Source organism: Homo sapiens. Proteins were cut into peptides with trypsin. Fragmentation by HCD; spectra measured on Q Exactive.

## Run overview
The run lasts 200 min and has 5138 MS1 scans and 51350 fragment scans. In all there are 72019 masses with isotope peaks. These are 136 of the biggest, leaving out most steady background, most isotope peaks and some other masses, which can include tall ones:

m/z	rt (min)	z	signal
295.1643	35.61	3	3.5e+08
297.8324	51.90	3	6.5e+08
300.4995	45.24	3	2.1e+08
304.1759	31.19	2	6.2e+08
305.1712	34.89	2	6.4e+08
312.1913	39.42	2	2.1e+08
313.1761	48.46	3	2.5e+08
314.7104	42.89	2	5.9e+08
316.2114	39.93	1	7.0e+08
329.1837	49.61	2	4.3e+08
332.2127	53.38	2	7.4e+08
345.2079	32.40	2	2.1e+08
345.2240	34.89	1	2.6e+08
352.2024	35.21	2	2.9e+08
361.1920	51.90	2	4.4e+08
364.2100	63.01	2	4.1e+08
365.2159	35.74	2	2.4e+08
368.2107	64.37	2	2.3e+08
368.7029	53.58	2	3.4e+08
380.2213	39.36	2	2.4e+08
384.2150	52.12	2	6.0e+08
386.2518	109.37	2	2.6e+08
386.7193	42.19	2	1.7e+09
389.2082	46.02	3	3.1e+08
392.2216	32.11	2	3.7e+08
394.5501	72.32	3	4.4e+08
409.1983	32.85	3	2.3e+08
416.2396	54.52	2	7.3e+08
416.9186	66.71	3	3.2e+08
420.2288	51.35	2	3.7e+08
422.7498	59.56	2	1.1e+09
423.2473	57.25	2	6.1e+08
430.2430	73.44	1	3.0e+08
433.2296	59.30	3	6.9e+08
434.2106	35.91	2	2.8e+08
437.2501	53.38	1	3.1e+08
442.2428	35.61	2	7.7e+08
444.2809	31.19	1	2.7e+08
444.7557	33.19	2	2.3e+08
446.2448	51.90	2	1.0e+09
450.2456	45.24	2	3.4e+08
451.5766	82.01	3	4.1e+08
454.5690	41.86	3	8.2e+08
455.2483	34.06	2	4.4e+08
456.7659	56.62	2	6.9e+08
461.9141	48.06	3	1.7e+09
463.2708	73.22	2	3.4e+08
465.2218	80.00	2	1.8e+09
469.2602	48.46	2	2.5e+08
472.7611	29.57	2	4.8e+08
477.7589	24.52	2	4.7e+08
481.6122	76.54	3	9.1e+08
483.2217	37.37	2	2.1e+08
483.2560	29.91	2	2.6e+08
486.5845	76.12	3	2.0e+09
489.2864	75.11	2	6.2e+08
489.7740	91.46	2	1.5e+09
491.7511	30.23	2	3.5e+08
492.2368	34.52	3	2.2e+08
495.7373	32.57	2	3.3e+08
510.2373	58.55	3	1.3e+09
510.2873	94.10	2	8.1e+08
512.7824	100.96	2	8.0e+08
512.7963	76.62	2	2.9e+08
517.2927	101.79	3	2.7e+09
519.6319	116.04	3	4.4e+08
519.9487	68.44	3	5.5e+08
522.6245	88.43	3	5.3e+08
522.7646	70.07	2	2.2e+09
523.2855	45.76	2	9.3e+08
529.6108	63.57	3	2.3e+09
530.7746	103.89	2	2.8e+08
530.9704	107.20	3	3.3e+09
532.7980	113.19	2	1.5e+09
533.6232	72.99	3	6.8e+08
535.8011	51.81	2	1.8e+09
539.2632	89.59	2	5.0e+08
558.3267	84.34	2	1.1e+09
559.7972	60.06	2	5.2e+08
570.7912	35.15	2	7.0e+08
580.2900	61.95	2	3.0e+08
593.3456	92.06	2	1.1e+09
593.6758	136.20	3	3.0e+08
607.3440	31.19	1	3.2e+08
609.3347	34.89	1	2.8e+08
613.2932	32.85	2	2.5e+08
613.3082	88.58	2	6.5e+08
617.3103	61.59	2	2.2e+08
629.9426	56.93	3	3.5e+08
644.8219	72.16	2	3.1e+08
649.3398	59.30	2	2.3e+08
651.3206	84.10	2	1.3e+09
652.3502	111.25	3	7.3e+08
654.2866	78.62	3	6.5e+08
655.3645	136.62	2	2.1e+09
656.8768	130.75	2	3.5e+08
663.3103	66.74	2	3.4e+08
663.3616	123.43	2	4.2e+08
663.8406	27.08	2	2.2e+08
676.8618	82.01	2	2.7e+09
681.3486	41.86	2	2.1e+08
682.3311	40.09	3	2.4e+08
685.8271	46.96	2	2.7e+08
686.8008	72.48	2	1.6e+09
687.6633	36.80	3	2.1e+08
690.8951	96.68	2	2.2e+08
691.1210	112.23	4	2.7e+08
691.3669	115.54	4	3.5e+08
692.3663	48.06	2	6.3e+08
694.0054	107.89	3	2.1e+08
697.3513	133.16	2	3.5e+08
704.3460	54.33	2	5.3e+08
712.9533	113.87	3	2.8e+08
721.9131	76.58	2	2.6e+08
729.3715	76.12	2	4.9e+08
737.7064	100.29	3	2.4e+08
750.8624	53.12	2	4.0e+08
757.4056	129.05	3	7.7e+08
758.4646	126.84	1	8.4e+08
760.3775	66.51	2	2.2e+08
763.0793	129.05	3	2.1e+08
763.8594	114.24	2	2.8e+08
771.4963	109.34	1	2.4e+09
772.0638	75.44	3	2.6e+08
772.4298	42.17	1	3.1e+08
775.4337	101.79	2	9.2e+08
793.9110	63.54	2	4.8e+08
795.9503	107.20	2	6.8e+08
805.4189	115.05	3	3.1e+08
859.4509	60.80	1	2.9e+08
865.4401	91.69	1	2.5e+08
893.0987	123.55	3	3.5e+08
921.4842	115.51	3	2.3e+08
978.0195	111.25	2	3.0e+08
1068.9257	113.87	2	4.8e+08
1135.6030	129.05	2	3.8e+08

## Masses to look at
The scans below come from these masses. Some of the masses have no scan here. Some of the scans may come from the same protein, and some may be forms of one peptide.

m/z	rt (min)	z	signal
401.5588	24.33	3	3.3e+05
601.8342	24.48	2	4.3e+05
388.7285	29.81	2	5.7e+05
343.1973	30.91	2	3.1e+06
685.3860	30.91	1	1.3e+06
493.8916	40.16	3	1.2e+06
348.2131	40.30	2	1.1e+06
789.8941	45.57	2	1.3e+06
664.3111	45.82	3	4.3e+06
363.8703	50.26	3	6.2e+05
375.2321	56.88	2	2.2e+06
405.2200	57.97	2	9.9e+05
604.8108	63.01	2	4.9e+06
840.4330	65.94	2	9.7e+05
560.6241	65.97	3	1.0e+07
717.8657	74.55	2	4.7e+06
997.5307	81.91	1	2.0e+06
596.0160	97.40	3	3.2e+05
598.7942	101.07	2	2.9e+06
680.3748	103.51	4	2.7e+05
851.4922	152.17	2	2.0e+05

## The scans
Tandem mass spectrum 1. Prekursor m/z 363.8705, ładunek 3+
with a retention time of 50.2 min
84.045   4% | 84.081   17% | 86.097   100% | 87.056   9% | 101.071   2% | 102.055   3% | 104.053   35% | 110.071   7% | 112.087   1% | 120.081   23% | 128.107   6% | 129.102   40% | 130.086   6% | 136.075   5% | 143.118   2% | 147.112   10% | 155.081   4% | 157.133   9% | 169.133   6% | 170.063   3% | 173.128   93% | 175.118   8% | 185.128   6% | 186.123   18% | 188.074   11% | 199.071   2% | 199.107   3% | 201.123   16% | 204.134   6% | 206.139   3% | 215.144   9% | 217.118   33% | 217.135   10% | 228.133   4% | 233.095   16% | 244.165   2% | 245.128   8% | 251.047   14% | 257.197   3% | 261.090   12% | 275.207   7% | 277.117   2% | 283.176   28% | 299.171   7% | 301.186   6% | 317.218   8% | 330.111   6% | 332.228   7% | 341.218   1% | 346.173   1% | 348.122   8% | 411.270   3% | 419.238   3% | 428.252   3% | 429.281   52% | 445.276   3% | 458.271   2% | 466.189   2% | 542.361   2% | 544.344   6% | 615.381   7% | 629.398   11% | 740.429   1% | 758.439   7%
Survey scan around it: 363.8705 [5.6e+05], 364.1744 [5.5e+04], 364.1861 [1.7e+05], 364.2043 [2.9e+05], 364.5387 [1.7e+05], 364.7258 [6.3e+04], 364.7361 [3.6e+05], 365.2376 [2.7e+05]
Peaks accounted for:
| m/z | ion |
|---|---|
| 86.097 | immonium L/I |
| 173.128 | a2 |
| 429.281 | y4 |
| 129.102 | y1-18 |
| 104.053 | immonium M |
| 283.176 | internal PGK |
| 186.123 | internal GK |
| 84.081 | immonium K-17 |
| 201.123 | b2 |
| 233.095 | internal ME-28 |
| 261.090 | internal ME |
| 629.398 | y6 |
| 147.112 | y1 |
| 215.144 | y4^2+ |
| 348.122 | internal MES |
| 332.228 | y3 |
| 758.439 | y7 |
| 275.207 | y2 |
| 330.111 | internal MES-18 |
| 130.086 | y1-17 |
| 84.045 | immonium E-18 |
| 155.081 | internal PG |
| 411.270 | y4-18 |
| 102.055 | immonium E |
| 257.197 | y2-18 |
| 542.361 | y5 |
| 740.429 | y7-18 |
Putative peptide: SLMESLPGKK
Confidence: 99%
Protein: Tumor necrosis factor receptor superfamily member 11B (TNFRSF11B, O00300)

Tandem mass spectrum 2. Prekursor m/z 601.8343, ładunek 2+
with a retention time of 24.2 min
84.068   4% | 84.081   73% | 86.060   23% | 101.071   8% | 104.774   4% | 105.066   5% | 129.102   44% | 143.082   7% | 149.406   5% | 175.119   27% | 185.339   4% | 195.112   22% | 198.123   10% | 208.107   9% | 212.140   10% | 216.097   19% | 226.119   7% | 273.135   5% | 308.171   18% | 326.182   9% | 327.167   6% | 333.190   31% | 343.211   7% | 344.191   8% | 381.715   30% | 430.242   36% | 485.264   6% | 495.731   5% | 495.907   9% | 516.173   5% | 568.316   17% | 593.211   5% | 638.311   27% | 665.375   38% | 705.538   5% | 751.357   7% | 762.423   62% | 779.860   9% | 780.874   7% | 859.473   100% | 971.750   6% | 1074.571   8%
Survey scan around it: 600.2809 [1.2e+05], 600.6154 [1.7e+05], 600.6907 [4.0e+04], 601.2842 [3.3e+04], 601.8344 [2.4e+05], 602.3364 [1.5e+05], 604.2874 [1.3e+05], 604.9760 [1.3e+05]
Peaks accounted for:
| m/z | ion |
|---|---|
| 859.473 | y8 |
| 84.081 | immonium K-17 |
| 762.423 | y7 |
| 665.375 | y6 |
| 430.242 | y8^2+ |
| 333.190 | y6^2+ |
| 381.715 | y7^2+ |
| 175.119 | y1 |
| 195.112 | internal PP |
| 216.097 | internal SQ |
| 568.316 | y5 |
| 198.123 | b2-18 |
| 326.182 | b3-18 |
| 101.071 | immonium Q |
| 1074.571 | y10 |
| 344.191 | b3 |
| 226.119 | internal QP |
| 343.211 | y3 |
| 327.167 | b3-17 |
Putative peptide: KSQPPPPQPAR
Confidence: 99%
Protein: Collagen alpha-3(VI) chain (COL6A3, P12111)

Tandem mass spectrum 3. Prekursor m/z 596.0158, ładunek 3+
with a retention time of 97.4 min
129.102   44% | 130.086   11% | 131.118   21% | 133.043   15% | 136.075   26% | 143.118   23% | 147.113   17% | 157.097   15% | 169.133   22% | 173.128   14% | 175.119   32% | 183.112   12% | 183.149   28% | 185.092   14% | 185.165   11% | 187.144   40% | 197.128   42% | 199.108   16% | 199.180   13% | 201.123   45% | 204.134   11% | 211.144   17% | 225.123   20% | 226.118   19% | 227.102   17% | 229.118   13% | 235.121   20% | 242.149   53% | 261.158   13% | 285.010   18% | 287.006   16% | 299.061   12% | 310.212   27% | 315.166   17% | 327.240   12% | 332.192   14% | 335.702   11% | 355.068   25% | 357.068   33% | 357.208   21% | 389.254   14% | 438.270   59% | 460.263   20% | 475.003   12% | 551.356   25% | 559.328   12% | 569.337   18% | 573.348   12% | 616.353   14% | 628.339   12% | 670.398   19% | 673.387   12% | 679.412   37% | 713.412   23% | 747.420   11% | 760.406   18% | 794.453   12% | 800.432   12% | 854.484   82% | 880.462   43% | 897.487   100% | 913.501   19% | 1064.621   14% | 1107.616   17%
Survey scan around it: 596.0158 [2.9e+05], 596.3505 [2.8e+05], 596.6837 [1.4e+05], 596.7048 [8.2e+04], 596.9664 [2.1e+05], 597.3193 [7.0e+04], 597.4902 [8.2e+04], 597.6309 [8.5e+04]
Peaks accounted for:
| m/z | ion |
|---|---|
| 897.487 | y9 |
| 438.270 | b4 |
| 242.149 | b2 |
| 880.462 | y9-17 |
| 679.412 | b6 |
| 175.119 | y1 |
| 310.212 | internal PVL |
| 551.356 | b5 |
| 713.412 | y7 |
| 357.208 | y7^2+ |
| 225.123 | b2-17 |
| 460.263 | y4 |
| 1107.616 | y11 |
| 616.353 | y6 |
| 559.328 | y5 |
| 800.432 | y8 |
Putative peptide: LQPVLQPLPSPGVGGK(+43.01)R
Confidence: 90%
Protein: Collagen alpha-3(VI) chain (COL6A3, P12111)

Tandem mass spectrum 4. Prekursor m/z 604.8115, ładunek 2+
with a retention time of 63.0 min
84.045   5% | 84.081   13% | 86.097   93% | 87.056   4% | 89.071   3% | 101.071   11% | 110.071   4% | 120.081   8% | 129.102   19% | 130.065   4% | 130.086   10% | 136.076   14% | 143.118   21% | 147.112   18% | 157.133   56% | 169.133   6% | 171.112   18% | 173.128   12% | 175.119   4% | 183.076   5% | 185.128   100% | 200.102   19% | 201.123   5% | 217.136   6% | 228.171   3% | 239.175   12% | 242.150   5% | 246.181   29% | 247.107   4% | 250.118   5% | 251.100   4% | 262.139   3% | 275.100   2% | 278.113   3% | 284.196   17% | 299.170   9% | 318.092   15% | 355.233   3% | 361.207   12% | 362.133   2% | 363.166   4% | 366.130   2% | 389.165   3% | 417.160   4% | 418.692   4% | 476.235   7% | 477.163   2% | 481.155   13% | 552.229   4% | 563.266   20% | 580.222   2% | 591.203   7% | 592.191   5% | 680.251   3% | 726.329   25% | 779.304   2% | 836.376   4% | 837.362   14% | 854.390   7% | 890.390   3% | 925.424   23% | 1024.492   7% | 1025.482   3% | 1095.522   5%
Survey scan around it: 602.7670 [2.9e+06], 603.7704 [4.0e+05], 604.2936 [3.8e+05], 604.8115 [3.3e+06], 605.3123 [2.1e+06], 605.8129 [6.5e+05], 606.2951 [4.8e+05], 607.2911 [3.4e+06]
Peaks accounted for:
| m/z | ion |
|---|---|
| 185.128 | b2 |
| 86.097 | immonium L/I |
| 157.133 | a2 |
| 246.181 | y2 |
| 726.329 | y6 |
| 925.424 | y8 |
| 143.118 | internal AV-28 |
| 563.266 | y5 |
| 129.102 | y1-18 |
| 200.102 | internal AQ |
| 147.112 | y1 |
| 171.112 | internal AV |
| 284.196 | b3 |
| 318.092 | internal SDD |
| 837.362 | y7-17 |
| 136.076 | immonium Y |
| 481.155 | internal YSDD |
| 84.081 | immonium K-17 |
| 361.207 | y3 |
| 101.071 | immonium Q |
| 130.086 | y1-17 |
| 299.170 | internal VAQ |
| 1024.492 | y9 |
| 476.235 | y4 |
| 854.390 | y7 |
| 1095.522 | y10 |
| 84.045 | immonium Q-17 |
| 242.150 | internal AVA |
| 836.376 | y7-18 |
| 417.160 | internal SDDV |
| 363.166 | internal AQY |
| 251.100 | internal YS |
| 418.692 | y7-18^2+ |
| 355.233 | b4 |
| 228.171 | y2-18 |
| 366.130 | internal YSD |
Putative peptide: IAVAQYSDDVK
Confidence: 99%
Protein: Collagen alpha-3(VI) chain (COL6A3, P12111)

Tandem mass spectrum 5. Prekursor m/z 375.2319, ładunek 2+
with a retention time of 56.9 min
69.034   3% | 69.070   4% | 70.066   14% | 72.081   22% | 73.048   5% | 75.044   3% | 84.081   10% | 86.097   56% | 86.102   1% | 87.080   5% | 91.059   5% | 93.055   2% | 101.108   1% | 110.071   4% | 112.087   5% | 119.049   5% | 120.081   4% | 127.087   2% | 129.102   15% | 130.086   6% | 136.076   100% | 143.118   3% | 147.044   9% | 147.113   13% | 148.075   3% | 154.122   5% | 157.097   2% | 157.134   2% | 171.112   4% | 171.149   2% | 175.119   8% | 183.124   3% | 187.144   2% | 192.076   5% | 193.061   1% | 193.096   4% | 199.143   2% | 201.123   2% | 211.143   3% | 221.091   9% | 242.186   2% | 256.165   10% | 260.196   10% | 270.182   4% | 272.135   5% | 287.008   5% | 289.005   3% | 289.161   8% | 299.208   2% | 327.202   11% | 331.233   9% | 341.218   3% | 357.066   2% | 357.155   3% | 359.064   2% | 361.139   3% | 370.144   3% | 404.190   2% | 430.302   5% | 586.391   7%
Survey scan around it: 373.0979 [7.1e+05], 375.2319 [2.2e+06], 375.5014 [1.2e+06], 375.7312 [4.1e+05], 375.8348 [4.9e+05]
Peaks accounted for:
| m/z | ion |
|---|---|
| 136.076 | immonium Y |
| 86.097 | immonium L/I |
| 72.081 | immonium V |
| 129.102 | y1-18 |
| 147.113 | y1 |
| 327.202 | internal GVVA |
| 256.165 | internal GVV |
| 84.081 | immonium K-17 |
| 260.196 | y2 |
| 331.233 | y3 |
| 221.091 | b2 |
| 586.391 | y6 |
| 130.086 | y1-17 |
| 430.302 | y4 |
| 270.182 | internal VVA |
| 171.112 | internal VA |
| 193.096 | a2 |
| 143.118 | internal VA-28 |
| 242.186 | y2-18 |
| 199.143 | internal VV |
| 157.097 | internal GV |
| 171.149 | internal VV-28 |
| 101.108 | immonium K |
Putative peptide: YGVVALK
Confidence: 99%
Protein: Collagen alpha-3(VI) chain (COL6A3, P12111)

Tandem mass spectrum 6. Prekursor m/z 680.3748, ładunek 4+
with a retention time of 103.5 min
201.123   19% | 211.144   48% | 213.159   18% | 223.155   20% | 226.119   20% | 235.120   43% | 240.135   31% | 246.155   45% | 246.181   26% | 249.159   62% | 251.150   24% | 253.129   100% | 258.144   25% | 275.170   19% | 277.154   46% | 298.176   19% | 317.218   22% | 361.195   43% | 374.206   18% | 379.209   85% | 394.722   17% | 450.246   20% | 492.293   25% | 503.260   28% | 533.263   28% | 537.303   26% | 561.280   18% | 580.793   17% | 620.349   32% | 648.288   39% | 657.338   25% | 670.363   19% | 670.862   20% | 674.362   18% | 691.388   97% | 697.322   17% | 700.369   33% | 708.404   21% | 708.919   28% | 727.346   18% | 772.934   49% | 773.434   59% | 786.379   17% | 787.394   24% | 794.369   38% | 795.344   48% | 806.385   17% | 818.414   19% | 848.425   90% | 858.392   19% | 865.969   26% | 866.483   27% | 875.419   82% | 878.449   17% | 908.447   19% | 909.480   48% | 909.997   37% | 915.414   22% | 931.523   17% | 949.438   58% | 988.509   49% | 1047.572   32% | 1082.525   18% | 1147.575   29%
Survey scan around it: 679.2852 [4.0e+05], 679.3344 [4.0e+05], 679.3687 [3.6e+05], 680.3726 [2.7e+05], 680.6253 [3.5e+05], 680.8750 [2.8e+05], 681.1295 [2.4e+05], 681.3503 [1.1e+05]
Peaks accounted for:
| m/z | ion |
|---|---|
| 691.388 | b6 |
| 379.209 | b3 |
| 773.434 | y13^2+ M+1 |
| 772.934 | y13^2+ |
| 909.480 | y15^2+ |
| 361.195 | b3-18 |
| 700.369 | y6 |
| 1047.572 | y9 |
| 620.349 | b5 |
| 537.303 | y5 |
| 865.969 | y14^2+ |
| 246.181 | y2 |
| 492.293 | b4 |
| 317.218 | y3 |
| 708.404 | y12^2+ |
| 450.246 | internal HIQA |
| 298.176 | internal PLS |
| 674.362 | b6-17 |
| 394.722 | b7^2+ |
Putative peptide: LQHIQAPLSWELVRPHIYGYAVK
Confidence: 99%
Protein: Thiol S-methyltransferase TMT1A (TMT1A, Q9H8H3)

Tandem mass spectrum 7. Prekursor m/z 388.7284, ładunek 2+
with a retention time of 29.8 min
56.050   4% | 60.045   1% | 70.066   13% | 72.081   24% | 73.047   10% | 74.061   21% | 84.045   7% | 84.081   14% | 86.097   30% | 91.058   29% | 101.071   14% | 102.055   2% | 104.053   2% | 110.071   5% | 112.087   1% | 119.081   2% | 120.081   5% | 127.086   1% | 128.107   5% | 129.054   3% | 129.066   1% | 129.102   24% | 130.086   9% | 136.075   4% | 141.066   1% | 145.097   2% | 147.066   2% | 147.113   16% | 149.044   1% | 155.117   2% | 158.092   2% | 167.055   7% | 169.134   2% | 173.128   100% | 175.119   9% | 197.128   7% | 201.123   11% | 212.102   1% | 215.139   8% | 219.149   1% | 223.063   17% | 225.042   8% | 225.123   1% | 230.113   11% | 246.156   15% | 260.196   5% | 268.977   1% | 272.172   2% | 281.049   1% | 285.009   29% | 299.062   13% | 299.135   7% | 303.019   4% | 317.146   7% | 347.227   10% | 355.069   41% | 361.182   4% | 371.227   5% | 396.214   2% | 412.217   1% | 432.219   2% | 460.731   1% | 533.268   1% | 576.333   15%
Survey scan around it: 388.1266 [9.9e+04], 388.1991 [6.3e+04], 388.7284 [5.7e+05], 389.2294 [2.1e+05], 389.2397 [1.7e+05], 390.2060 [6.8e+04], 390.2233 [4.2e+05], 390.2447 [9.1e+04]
Peaks accounted for:
| m/z | ion |
|---|---|
| 173.128 | a2 |
| 86.097 | immonium L/I |
| 72.081 | immonium V |
| 129.102 | y1-18 |
| 74.061 | a1 |
| 147.113 | y1 |
| 576.333 | y5 |
| 101.071 | immonium Q |
| 84.081 | immonium K-17 |
| 201.123 | b2 |
| 230.113 | internal TQ |
| 347.227 | y3 |
| 130.086 | y1-17 |
| 299.135 | internal TQS-18 |
| 84.045 | immonium Q-17 |
| 317.146 | internal TQS |
| 260.196 | y2 |
| 412.217 | b4-18 |
| 212.102 | internal TQ-18 |
| 60.045 | immonium S |
Putative peptide: TVTQSLK
Confidence: 85%
Protein: Tumor necrosis factor receptor superfamily member 11B (TNFRSF11B, O00300)

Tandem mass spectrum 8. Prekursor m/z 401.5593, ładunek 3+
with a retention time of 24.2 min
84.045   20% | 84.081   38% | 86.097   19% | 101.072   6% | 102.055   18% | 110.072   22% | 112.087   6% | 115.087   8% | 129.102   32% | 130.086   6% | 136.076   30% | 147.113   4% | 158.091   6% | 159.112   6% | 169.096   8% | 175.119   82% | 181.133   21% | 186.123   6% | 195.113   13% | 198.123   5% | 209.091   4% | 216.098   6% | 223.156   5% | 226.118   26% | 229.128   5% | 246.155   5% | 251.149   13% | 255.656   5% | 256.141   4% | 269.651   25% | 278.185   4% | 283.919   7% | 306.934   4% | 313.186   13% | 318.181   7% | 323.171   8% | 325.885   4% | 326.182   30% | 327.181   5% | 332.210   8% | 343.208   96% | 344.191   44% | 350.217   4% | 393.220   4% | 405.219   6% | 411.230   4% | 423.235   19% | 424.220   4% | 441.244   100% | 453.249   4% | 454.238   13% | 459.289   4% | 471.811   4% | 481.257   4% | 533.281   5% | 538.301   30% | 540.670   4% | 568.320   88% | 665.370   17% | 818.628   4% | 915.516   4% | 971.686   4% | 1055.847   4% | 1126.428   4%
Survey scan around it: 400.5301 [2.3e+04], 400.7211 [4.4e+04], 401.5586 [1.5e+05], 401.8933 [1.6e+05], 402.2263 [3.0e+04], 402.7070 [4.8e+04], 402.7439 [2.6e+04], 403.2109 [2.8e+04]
Same neutral mass as scan 2, at another charge and at about the same time. Shared peaks include scan 2's b3, y1, y3, y5 and y6.
Peaks accounted for:
| m/z | ion |
|---|---|
| 441.244 | b4 |
| 343.208 | y3 |
| 568.320 | y5 |
| 175.119 | y1 |
| 344.191 | b3 |
| 84.081 | immonium K-17 |
| 538.301 | b5 |
| 326.182 | b3-18 |
| 226.118 | internal QP |
| 269.651 | b5^2+ |
| 84.045 | immonium Q-17 |
| 423.235 | b4-18 |
| 665.370 | y6 |
| 454.238 | y4-17 |
| 195.113 | internal PP |
| 323.171 | internal QPP |
| 169.096 | internal PA |
| 318.181 | b6^2+ |
| 101.072 | immonium Q |
| 158.091 | y1-17 |
| 112.087 | immonium R-17 |
| 216.098 | internal SQ |
| 229.128 | y2-17 |
| 198.123 | b2-18 |
| 246.155 | y2 |
| 424.220 | b4-17 |
Putative peptide: KSQPPPPQPAR
Confidence: 99%
Protein: Collagen alpha-3(VI) chain (COL6A3, P12111)

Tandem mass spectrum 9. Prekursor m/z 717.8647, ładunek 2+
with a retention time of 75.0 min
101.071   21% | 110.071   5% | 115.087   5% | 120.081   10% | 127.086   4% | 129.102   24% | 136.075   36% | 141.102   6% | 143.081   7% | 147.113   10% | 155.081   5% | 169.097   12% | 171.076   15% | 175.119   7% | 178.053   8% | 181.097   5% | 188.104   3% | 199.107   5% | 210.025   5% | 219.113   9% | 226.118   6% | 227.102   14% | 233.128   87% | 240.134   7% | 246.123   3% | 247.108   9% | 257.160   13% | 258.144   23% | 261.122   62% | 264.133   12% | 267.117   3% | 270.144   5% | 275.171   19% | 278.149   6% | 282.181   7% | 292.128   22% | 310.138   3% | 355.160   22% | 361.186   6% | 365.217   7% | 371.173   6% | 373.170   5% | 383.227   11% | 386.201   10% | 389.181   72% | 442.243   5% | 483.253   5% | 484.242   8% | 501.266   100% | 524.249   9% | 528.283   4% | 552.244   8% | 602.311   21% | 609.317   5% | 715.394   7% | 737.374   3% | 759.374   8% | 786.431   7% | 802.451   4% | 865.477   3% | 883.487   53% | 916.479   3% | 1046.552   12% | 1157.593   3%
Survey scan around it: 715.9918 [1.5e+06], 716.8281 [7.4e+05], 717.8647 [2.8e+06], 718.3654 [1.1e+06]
Peaks accounted for:
| m/z | ion |
|---|---|
| 501.266 | y4 |
| 233.128 | a2 |
| 389.181 | b3 |
| 261.122 | b2 |
| 883.487 | y8 |
| 136.075 | immonium Y |
| 129.102 | y1-18 |
| 258.144 | y2-17 |
| 355.160 | internal PEQ |
| 292.128 | internal YQ |
| 101.071 | immonium Q |
| 602.311 | y5 |
| 275.171 | y2 |
| 227.102 | internal PE |
| 257.160 | y2-18 |
| 264.133 | internal YQ-28 |
| 169.097 | internal PA |
| 1046.552 | y9 |
| 383.227 | internal PALT |
| 147.113 | y1 |
| 386.201 | y3-18 |
| 524.249 | a4 |
| 484.242 | y4-17 |
| 552.244 | b4 |
| 715.394 | y6 |
| 786.431 | y7 |
| 282.181 | internal PAL |
| 141.102 | internal PA-28 |
| 361.186 | a3 |
| 371.173 | b3-18 |
| 483.253 | y4-18 |
| 442.243 | y8^2+ |
| 199.107 | internal TP |
| 181.097 | internal TP-18 |
| 865.477 | y8-18 |
Putative peptide: PYQYPALTPEQK
Confidence: 99%
Protein: Fructose-bisphosphate aldolase A (ALDOA, P04075)

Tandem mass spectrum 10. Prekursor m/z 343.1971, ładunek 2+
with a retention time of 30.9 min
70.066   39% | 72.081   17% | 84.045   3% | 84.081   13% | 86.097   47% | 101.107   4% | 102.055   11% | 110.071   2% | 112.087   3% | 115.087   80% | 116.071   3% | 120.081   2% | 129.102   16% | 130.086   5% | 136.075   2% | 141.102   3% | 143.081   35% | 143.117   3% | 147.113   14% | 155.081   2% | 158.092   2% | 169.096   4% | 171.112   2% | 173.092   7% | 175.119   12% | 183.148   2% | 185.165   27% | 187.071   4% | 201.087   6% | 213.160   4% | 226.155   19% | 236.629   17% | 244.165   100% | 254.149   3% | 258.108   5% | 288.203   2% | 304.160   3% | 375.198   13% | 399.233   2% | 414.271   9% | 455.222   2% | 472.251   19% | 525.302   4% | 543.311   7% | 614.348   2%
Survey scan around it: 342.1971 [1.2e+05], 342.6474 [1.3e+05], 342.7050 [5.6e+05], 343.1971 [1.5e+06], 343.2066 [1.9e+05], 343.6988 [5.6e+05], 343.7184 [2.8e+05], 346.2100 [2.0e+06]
Peaks accounted for:
| m/z | ion |
|---|---|
| 244.165 | y2 |
| 115.087 | a2 |
| 86.097 | immonium L/I |
| 70.066 | immonium P |
| 143.081 | b2 |
| 226.155 | y2-18 |
| 129.102 | y1-18 |
| 147.113 | y1 |
| 84.081 | immonium K-17 |
| 102.055 | immonium E |
| 414.271 | y4 |
| 173.092 | internal AE-28 |
| 543.311 | y5 |
| 201.087 | internal AE |
| 258.108 | internal AEG |
| 130.086 | y1-17 |
| 525.302 | y5-18 |
| 187.071 | internal EG |
| 101.107 | immonium K |
| 143.117 | internal GI-28 |
| 84.045 | immonium E-18 |
| 614.348 | y6 |
| 171.112 | internal GI |
Putative peptide: AAEGIPK
Confidence: 99%
Protein: Collagen alpha-3(VI) chain (COL6A3, P12111)

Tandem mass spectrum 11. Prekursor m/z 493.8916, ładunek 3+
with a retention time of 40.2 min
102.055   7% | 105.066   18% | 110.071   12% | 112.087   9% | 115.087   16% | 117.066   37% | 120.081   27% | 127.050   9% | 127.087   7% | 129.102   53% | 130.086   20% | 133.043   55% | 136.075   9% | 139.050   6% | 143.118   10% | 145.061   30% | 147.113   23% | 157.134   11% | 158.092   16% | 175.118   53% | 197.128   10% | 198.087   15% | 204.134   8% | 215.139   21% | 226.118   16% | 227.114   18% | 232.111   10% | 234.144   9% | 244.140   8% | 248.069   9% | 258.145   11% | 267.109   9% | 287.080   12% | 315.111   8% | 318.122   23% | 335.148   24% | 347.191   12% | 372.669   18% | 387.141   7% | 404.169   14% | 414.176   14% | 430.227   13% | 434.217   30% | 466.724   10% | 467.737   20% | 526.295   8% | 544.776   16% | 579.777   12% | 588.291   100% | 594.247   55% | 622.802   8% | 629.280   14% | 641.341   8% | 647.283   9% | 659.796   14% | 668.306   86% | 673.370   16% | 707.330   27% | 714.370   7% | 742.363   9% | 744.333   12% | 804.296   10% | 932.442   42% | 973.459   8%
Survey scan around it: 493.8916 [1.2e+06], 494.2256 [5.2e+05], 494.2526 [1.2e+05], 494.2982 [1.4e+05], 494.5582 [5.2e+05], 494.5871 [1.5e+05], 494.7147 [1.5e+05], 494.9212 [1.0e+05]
Peaks accounted for:
| m/z | ion |
|---|---|
| 588.291 | y9^2+ |
| 668.306 | y10^2+ |
| 133.043 | immonium C(cam) |
| 594.247 | y4 |
| 175.118 | y1 |
| 932.442 | y7 |
| 117.066 | a2 |
| 434.217 | y3 |
| 145.061 | b2 |
| 707.330 | y5 |
| 335.148 | y2 |
| 318.122 | y2-17 |
| 226.118 | internal PQ |
| 158.092 | y1-17 |
| 544.776 | y8^2+ |
| 659.796 | y10-17^2+ |
| 404.169 | internal C(+57.02)SR |
| 287.080 | b3-18 |
| 579.777 | y9-17^2+ |
| 466.724 | y7^2+ |
| 112.087 | immonium R-17 |
| 248.069 | internal SC(+57.02) |
| 127.050 | b2-18 |
| 244.140 | internal SR |
Putative peptide: GSC(+57.02)SRPQLC(+57.02)VC(+57.02)R
Confidence: 99%
Protein: Latent-transforming growth factor beta-binding protein 2 (LTBP2, Q14767)

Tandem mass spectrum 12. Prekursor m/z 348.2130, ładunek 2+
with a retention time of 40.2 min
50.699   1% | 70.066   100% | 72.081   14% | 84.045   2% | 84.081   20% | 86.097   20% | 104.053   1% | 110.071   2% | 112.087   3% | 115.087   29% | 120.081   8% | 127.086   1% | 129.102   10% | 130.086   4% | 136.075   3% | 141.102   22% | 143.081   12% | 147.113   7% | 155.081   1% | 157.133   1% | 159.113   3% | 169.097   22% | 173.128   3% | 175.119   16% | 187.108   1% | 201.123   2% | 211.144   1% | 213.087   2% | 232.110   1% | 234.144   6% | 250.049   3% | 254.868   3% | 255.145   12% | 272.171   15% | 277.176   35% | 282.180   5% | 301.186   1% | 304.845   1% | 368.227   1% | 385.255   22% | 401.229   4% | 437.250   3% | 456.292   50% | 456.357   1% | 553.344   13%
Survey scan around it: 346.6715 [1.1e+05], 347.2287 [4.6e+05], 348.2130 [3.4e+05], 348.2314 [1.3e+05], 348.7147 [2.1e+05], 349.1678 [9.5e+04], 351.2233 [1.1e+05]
Peaks accounted for:
| m/z | ion |
|---|---|
| 70.066 | immonium P |
| 456.292 | y4 |
| 277.176 | y5^2+ |
| 115.087 | a2 |
| 385.255 | y3 |
| 141.102 | internal AP-28 |
| 169.097 | internal AP |
| 86.097 | immonium L/I |
| 175.119 | y1 |
| 272.171 | y2 |
| 553.344 | y5 |
| 255.145 | y2-17 |
| 143.081 | b2 |
| 282.180 | internal PAL |
| 112.087 | immonium R-17 |
| 211.144 | internal LP |
| 368.227 | y3-17 |
Putative peptide: AAPALPR
Confidence: 95%
Protein: Latent-transforming growth factor beta-binding protein 2 (LTBP2, Q14767)

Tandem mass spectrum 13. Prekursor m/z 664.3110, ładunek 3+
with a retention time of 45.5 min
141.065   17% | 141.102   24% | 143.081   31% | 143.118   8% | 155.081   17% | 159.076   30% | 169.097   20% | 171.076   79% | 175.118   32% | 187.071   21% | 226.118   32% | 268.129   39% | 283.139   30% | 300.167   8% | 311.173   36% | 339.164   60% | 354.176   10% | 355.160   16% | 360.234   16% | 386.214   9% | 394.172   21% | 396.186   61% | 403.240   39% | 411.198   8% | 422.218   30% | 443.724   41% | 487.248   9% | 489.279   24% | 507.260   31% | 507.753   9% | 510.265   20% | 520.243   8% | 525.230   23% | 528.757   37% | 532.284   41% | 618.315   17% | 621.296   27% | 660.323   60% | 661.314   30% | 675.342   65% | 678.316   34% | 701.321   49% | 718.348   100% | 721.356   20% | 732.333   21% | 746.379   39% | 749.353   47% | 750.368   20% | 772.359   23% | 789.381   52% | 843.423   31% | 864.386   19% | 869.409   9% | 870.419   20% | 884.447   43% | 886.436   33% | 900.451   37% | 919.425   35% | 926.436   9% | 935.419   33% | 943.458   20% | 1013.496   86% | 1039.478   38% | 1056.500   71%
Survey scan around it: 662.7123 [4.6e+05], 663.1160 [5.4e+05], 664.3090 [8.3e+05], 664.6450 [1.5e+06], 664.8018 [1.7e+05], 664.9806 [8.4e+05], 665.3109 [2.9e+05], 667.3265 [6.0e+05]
Peaks accounted for: no ion series assigned
Putative peptide: no reliable match

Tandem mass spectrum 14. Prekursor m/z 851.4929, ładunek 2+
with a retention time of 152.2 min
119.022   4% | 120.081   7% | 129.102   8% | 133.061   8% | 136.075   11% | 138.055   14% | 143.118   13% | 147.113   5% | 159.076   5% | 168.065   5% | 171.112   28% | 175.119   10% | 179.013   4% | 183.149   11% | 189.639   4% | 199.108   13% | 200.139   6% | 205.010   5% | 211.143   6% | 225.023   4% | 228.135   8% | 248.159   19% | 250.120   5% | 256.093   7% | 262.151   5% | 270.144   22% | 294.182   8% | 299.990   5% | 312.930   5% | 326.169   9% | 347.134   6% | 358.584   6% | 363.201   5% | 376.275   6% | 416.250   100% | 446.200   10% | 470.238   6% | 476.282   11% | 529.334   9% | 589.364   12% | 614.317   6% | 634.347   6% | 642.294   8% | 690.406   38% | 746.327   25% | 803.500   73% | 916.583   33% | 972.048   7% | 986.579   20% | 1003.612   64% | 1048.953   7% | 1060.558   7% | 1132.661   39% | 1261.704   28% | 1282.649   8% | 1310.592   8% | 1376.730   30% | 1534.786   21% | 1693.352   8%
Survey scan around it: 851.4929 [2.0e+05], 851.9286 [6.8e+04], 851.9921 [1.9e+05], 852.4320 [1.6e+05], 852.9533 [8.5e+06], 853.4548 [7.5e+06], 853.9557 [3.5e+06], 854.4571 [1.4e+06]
Peaks accounted for:
| m/z | ion |
|---|---|
| 416.250 | y4 |
| 171.112 | a2 |
| 270.144 | internal PAT |
| 986.579 | y10 |
| 248.159 | y2 |
| 199.108 | b2 |
| 529.334 | y5 |
| 129.102 | y1-18 |
| 294.182 | b3-18 |
| 120.081 | immonium F |
| 1060.558 | b11 |
| 147.113 | y1 |
Putative peptide: TPIGSFLGSLSLLPATK
Confidence: 90%
Protein: Acetyl-CoA acetyltransferase, mitochondrial (ACAT1, P24752)

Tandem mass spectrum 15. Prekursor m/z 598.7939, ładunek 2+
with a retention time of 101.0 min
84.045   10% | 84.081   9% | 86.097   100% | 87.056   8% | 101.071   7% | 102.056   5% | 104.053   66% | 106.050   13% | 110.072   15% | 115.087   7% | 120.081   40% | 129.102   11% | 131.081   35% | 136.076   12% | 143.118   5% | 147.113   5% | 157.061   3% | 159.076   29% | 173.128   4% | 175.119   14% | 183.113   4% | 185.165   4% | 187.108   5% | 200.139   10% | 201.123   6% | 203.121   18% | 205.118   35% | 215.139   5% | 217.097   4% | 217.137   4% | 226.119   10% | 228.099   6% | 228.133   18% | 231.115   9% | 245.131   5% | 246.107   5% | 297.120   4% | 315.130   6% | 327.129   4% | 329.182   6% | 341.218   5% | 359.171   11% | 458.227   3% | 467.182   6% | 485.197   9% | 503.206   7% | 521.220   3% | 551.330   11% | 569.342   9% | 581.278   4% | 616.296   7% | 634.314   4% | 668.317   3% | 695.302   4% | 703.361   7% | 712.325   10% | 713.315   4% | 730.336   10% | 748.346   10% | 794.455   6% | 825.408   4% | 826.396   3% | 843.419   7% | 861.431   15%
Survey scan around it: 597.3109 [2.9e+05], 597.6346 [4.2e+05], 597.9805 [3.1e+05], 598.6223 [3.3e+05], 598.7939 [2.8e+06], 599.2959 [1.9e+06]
Peaks accounted for:
| m/z | ion |
|---|---|
| 86.097 | immonium L/I |
| 104.053 | immonium M |
| 205.118 | y2 |
| 131.081 | a2 |
| 159.076 | b2 |
| 203.121 | internal MV-28 |
| 228.133 | internal IN |
| 861.431 | b9 |
| 106.050 | y1 |
| 200.139 | internal IN-28 |
| 730.336 | b8-18 |
| 748.346 | b8 |
| 231.115 | internal MV |
| 87.056 | immonium N |
| 503.206 | b6-18 |
| 843.419 | b9-18 |
| 616.296 | b7-18 |
| 315.130 | b4-18 |
| 329.182 | internal TIN |
| 228.099 | b3-18 |
| 246.107 | b3 |
| 215.139 | internal TI |
| 341.218 | internal INL |
| 245.131 | internal LM |
| 187.108 | y2-18 |
| 217.137 | internal LM-28 |
| 521.220 | b6 |
Putative peptide: SASSSTINLMVS
Confidence: 99%
Protein: Collagen alpha-3(VI) chain (COL6A3, P12111)

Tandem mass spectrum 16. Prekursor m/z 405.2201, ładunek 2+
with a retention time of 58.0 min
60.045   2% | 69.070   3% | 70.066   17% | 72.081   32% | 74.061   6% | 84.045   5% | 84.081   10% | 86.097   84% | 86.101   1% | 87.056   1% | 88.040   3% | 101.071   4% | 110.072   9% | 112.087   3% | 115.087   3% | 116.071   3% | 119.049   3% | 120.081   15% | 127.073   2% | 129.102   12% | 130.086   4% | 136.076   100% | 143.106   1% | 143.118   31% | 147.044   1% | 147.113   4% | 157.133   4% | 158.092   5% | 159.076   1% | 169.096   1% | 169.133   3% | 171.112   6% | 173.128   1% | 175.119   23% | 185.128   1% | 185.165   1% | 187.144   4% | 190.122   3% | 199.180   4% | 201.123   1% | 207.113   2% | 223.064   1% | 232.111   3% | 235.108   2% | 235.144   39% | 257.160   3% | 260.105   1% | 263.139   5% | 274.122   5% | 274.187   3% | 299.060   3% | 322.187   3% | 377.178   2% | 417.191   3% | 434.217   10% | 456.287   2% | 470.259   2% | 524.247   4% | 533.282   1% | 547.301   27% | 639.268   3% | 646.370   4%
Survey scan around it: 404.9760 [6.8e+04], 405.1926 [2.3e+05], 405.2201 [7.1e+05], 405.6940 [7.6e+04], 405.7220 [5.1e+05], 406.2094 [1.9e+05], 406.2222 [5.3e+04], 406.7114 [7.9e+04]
Peaks accounted for: no ion series assigned
Putative peptide: no reliable match

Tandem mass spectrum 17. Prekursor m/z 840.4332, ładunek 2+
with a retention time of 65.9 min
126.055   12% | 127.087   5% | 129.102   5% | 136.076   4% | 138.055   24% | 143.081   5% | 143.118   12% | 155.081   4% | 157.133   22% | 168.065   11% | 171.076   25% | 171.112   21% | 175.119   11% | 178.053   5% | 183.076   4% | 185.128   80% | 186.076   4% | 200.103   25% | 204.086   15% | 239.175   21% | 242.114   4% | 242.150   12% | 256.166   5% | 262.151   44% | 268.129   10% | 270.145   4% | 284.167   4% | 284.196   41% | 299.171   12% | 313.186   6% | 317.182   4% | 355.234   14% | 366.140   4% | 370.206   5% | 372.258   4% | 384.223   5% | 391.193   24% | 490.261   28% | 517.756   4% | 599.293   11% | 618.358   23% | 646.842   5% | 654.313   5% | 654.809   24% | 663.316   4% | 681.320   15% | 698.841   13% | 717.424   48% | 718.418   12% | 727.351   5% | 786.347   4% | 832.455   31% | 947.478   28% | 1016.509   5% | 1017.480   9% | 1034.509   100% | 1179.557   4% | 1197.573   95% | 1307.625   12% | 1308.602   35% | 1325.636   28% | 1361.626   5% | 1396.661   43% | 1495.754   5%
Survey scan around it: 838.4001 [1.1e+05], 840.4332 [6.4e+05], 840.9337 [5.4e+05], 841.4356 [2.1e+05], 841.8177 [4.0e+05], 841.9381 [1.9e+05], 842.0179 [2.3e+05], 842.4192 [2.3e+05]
Compared with scan 4, this peptide measures about 471.24 Da heavier. The peaks in common include that scan's b2, b3 and b4. Shifted by that mass: that scan's y1 to 618.358 (y5 here), y2 to 717.424 (y6 here), y3 to 832.455 (y7 here), y4 to 947.478 (y8 here), y5 to 1034.509 (y9 here).
Peaks accounted for:
| m/z | ion |
|---|---|
| 1034.509 | y9 |
| 1197.573 | y10 |
| 185.128 | b2 |
| 717.424 | y6 |
| 262.151 | y2 |
| 1396.661 | y12 |
| 284.196 | b3 |
| 1308.602 | y11-17 |
| 832.455 | y7 |
| 490.261 | y4 |
| 947.478 | y8 |
| 1325.636 | y11 |
| 200.103 | internal AQ |
| 654.809 | y11-17^2+ |
| 391.193 | y3 |
| 618.358 | y5 |
| 157.133 | a2 |
| 171.112 | internal AV |
| 355.234 | b4 |
| 698.841 | y12^2+ |
| 143.118 | internal AV-28 |
| 1307.625 | y11-18 |
| 299.171 | internal VAQ |
| 242.150 | internal AVA |
| 175.119 | y1 |
| 599.293 | y10^2+ |
| 1017.480 | y9-17 |
| 654.313 | y11-18^2+ |
| 370.206 | internal AVAQ |
| 517.756 | y9^2+ |
| 663.316 | y11^2+ |
| 1179.557 | y10-18 |
| 136.076 | immonium Y |
Putative peptide: IAVAQYSDDVKVESR
Confidence: 99%
Protein: Collagen alpha-3(VI) chain (COL6A3, P12111)

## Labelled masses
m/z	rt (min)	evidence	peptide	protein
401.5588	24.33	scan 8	KSQPPPPQPAR	COL6A3
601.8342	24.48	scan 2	KSQPPPPQPAR	COL6A3
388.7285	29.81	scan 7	TVTQSLK	TNFRSF11B
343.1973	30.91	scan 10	AAEGIPK	COL6A3
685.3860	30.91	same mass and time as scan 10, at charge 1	AAEGIPK	COL6A3
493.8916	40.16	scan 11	GSC(+57.02)SRPQLC(+57.02)VC(+57.02)R	LTBP2
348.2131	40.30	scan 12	AAPALPR	LTBP2
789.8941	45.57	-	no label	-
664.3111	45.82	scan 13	no label	-
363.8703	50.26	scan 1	SLMESLPGKK	TNFRSF11B
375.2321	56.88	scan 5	YGVVALK	COL6A3
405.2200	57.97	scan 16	no label	-
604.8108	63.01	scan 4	IAVAQYSDDVK	COL6A3
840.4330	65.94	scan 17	IAVAQYSDDVKVESR	COL6A3
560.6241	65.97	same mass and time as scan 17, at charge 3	IAVAQYSDDVKVESR	COL6A3
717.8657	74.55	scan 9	PYQYPALTPEQK	ALDOA
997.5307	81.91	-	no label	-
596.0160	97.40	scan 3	LQPVLQPLPSPGVGGK(+43.01)R	COL6A3
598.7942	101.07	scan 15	SASSSTINLMVS	COL6A3
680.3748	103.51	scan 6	LQHIQAPLSWELVRPHIYGYAVK	TMT1A
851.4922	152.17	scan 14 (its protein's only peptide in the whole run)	TPIGSFLGSLSLLPATK	ACAT1 (rests on one peptide)

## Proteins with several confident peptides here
- Scans 1 and 7: 2 peptides of Tumor necrosis factor receptor superfamily member 11B (TNFRSF11B, O00300). These scans cover residues 297-306 and 360-366 of its 401 residues.
- Scans 2, 3, 4, 5, 8, 10, 15 and 17: 7 peptides of Collagen alpha-3(VI) chain (COL6A3, P12111). These scans cover residues 364-370, 545-551, 875-889, 1216-1232 and 3078-3100 of its 3177 residues.
- Scans 11 and 12: 2 peptides of Latent-transforming growth factor beta-binding protein 2 (LTBP2, Q14767). These scans cover residues 138-144 and 199-210 of its 1821 residues.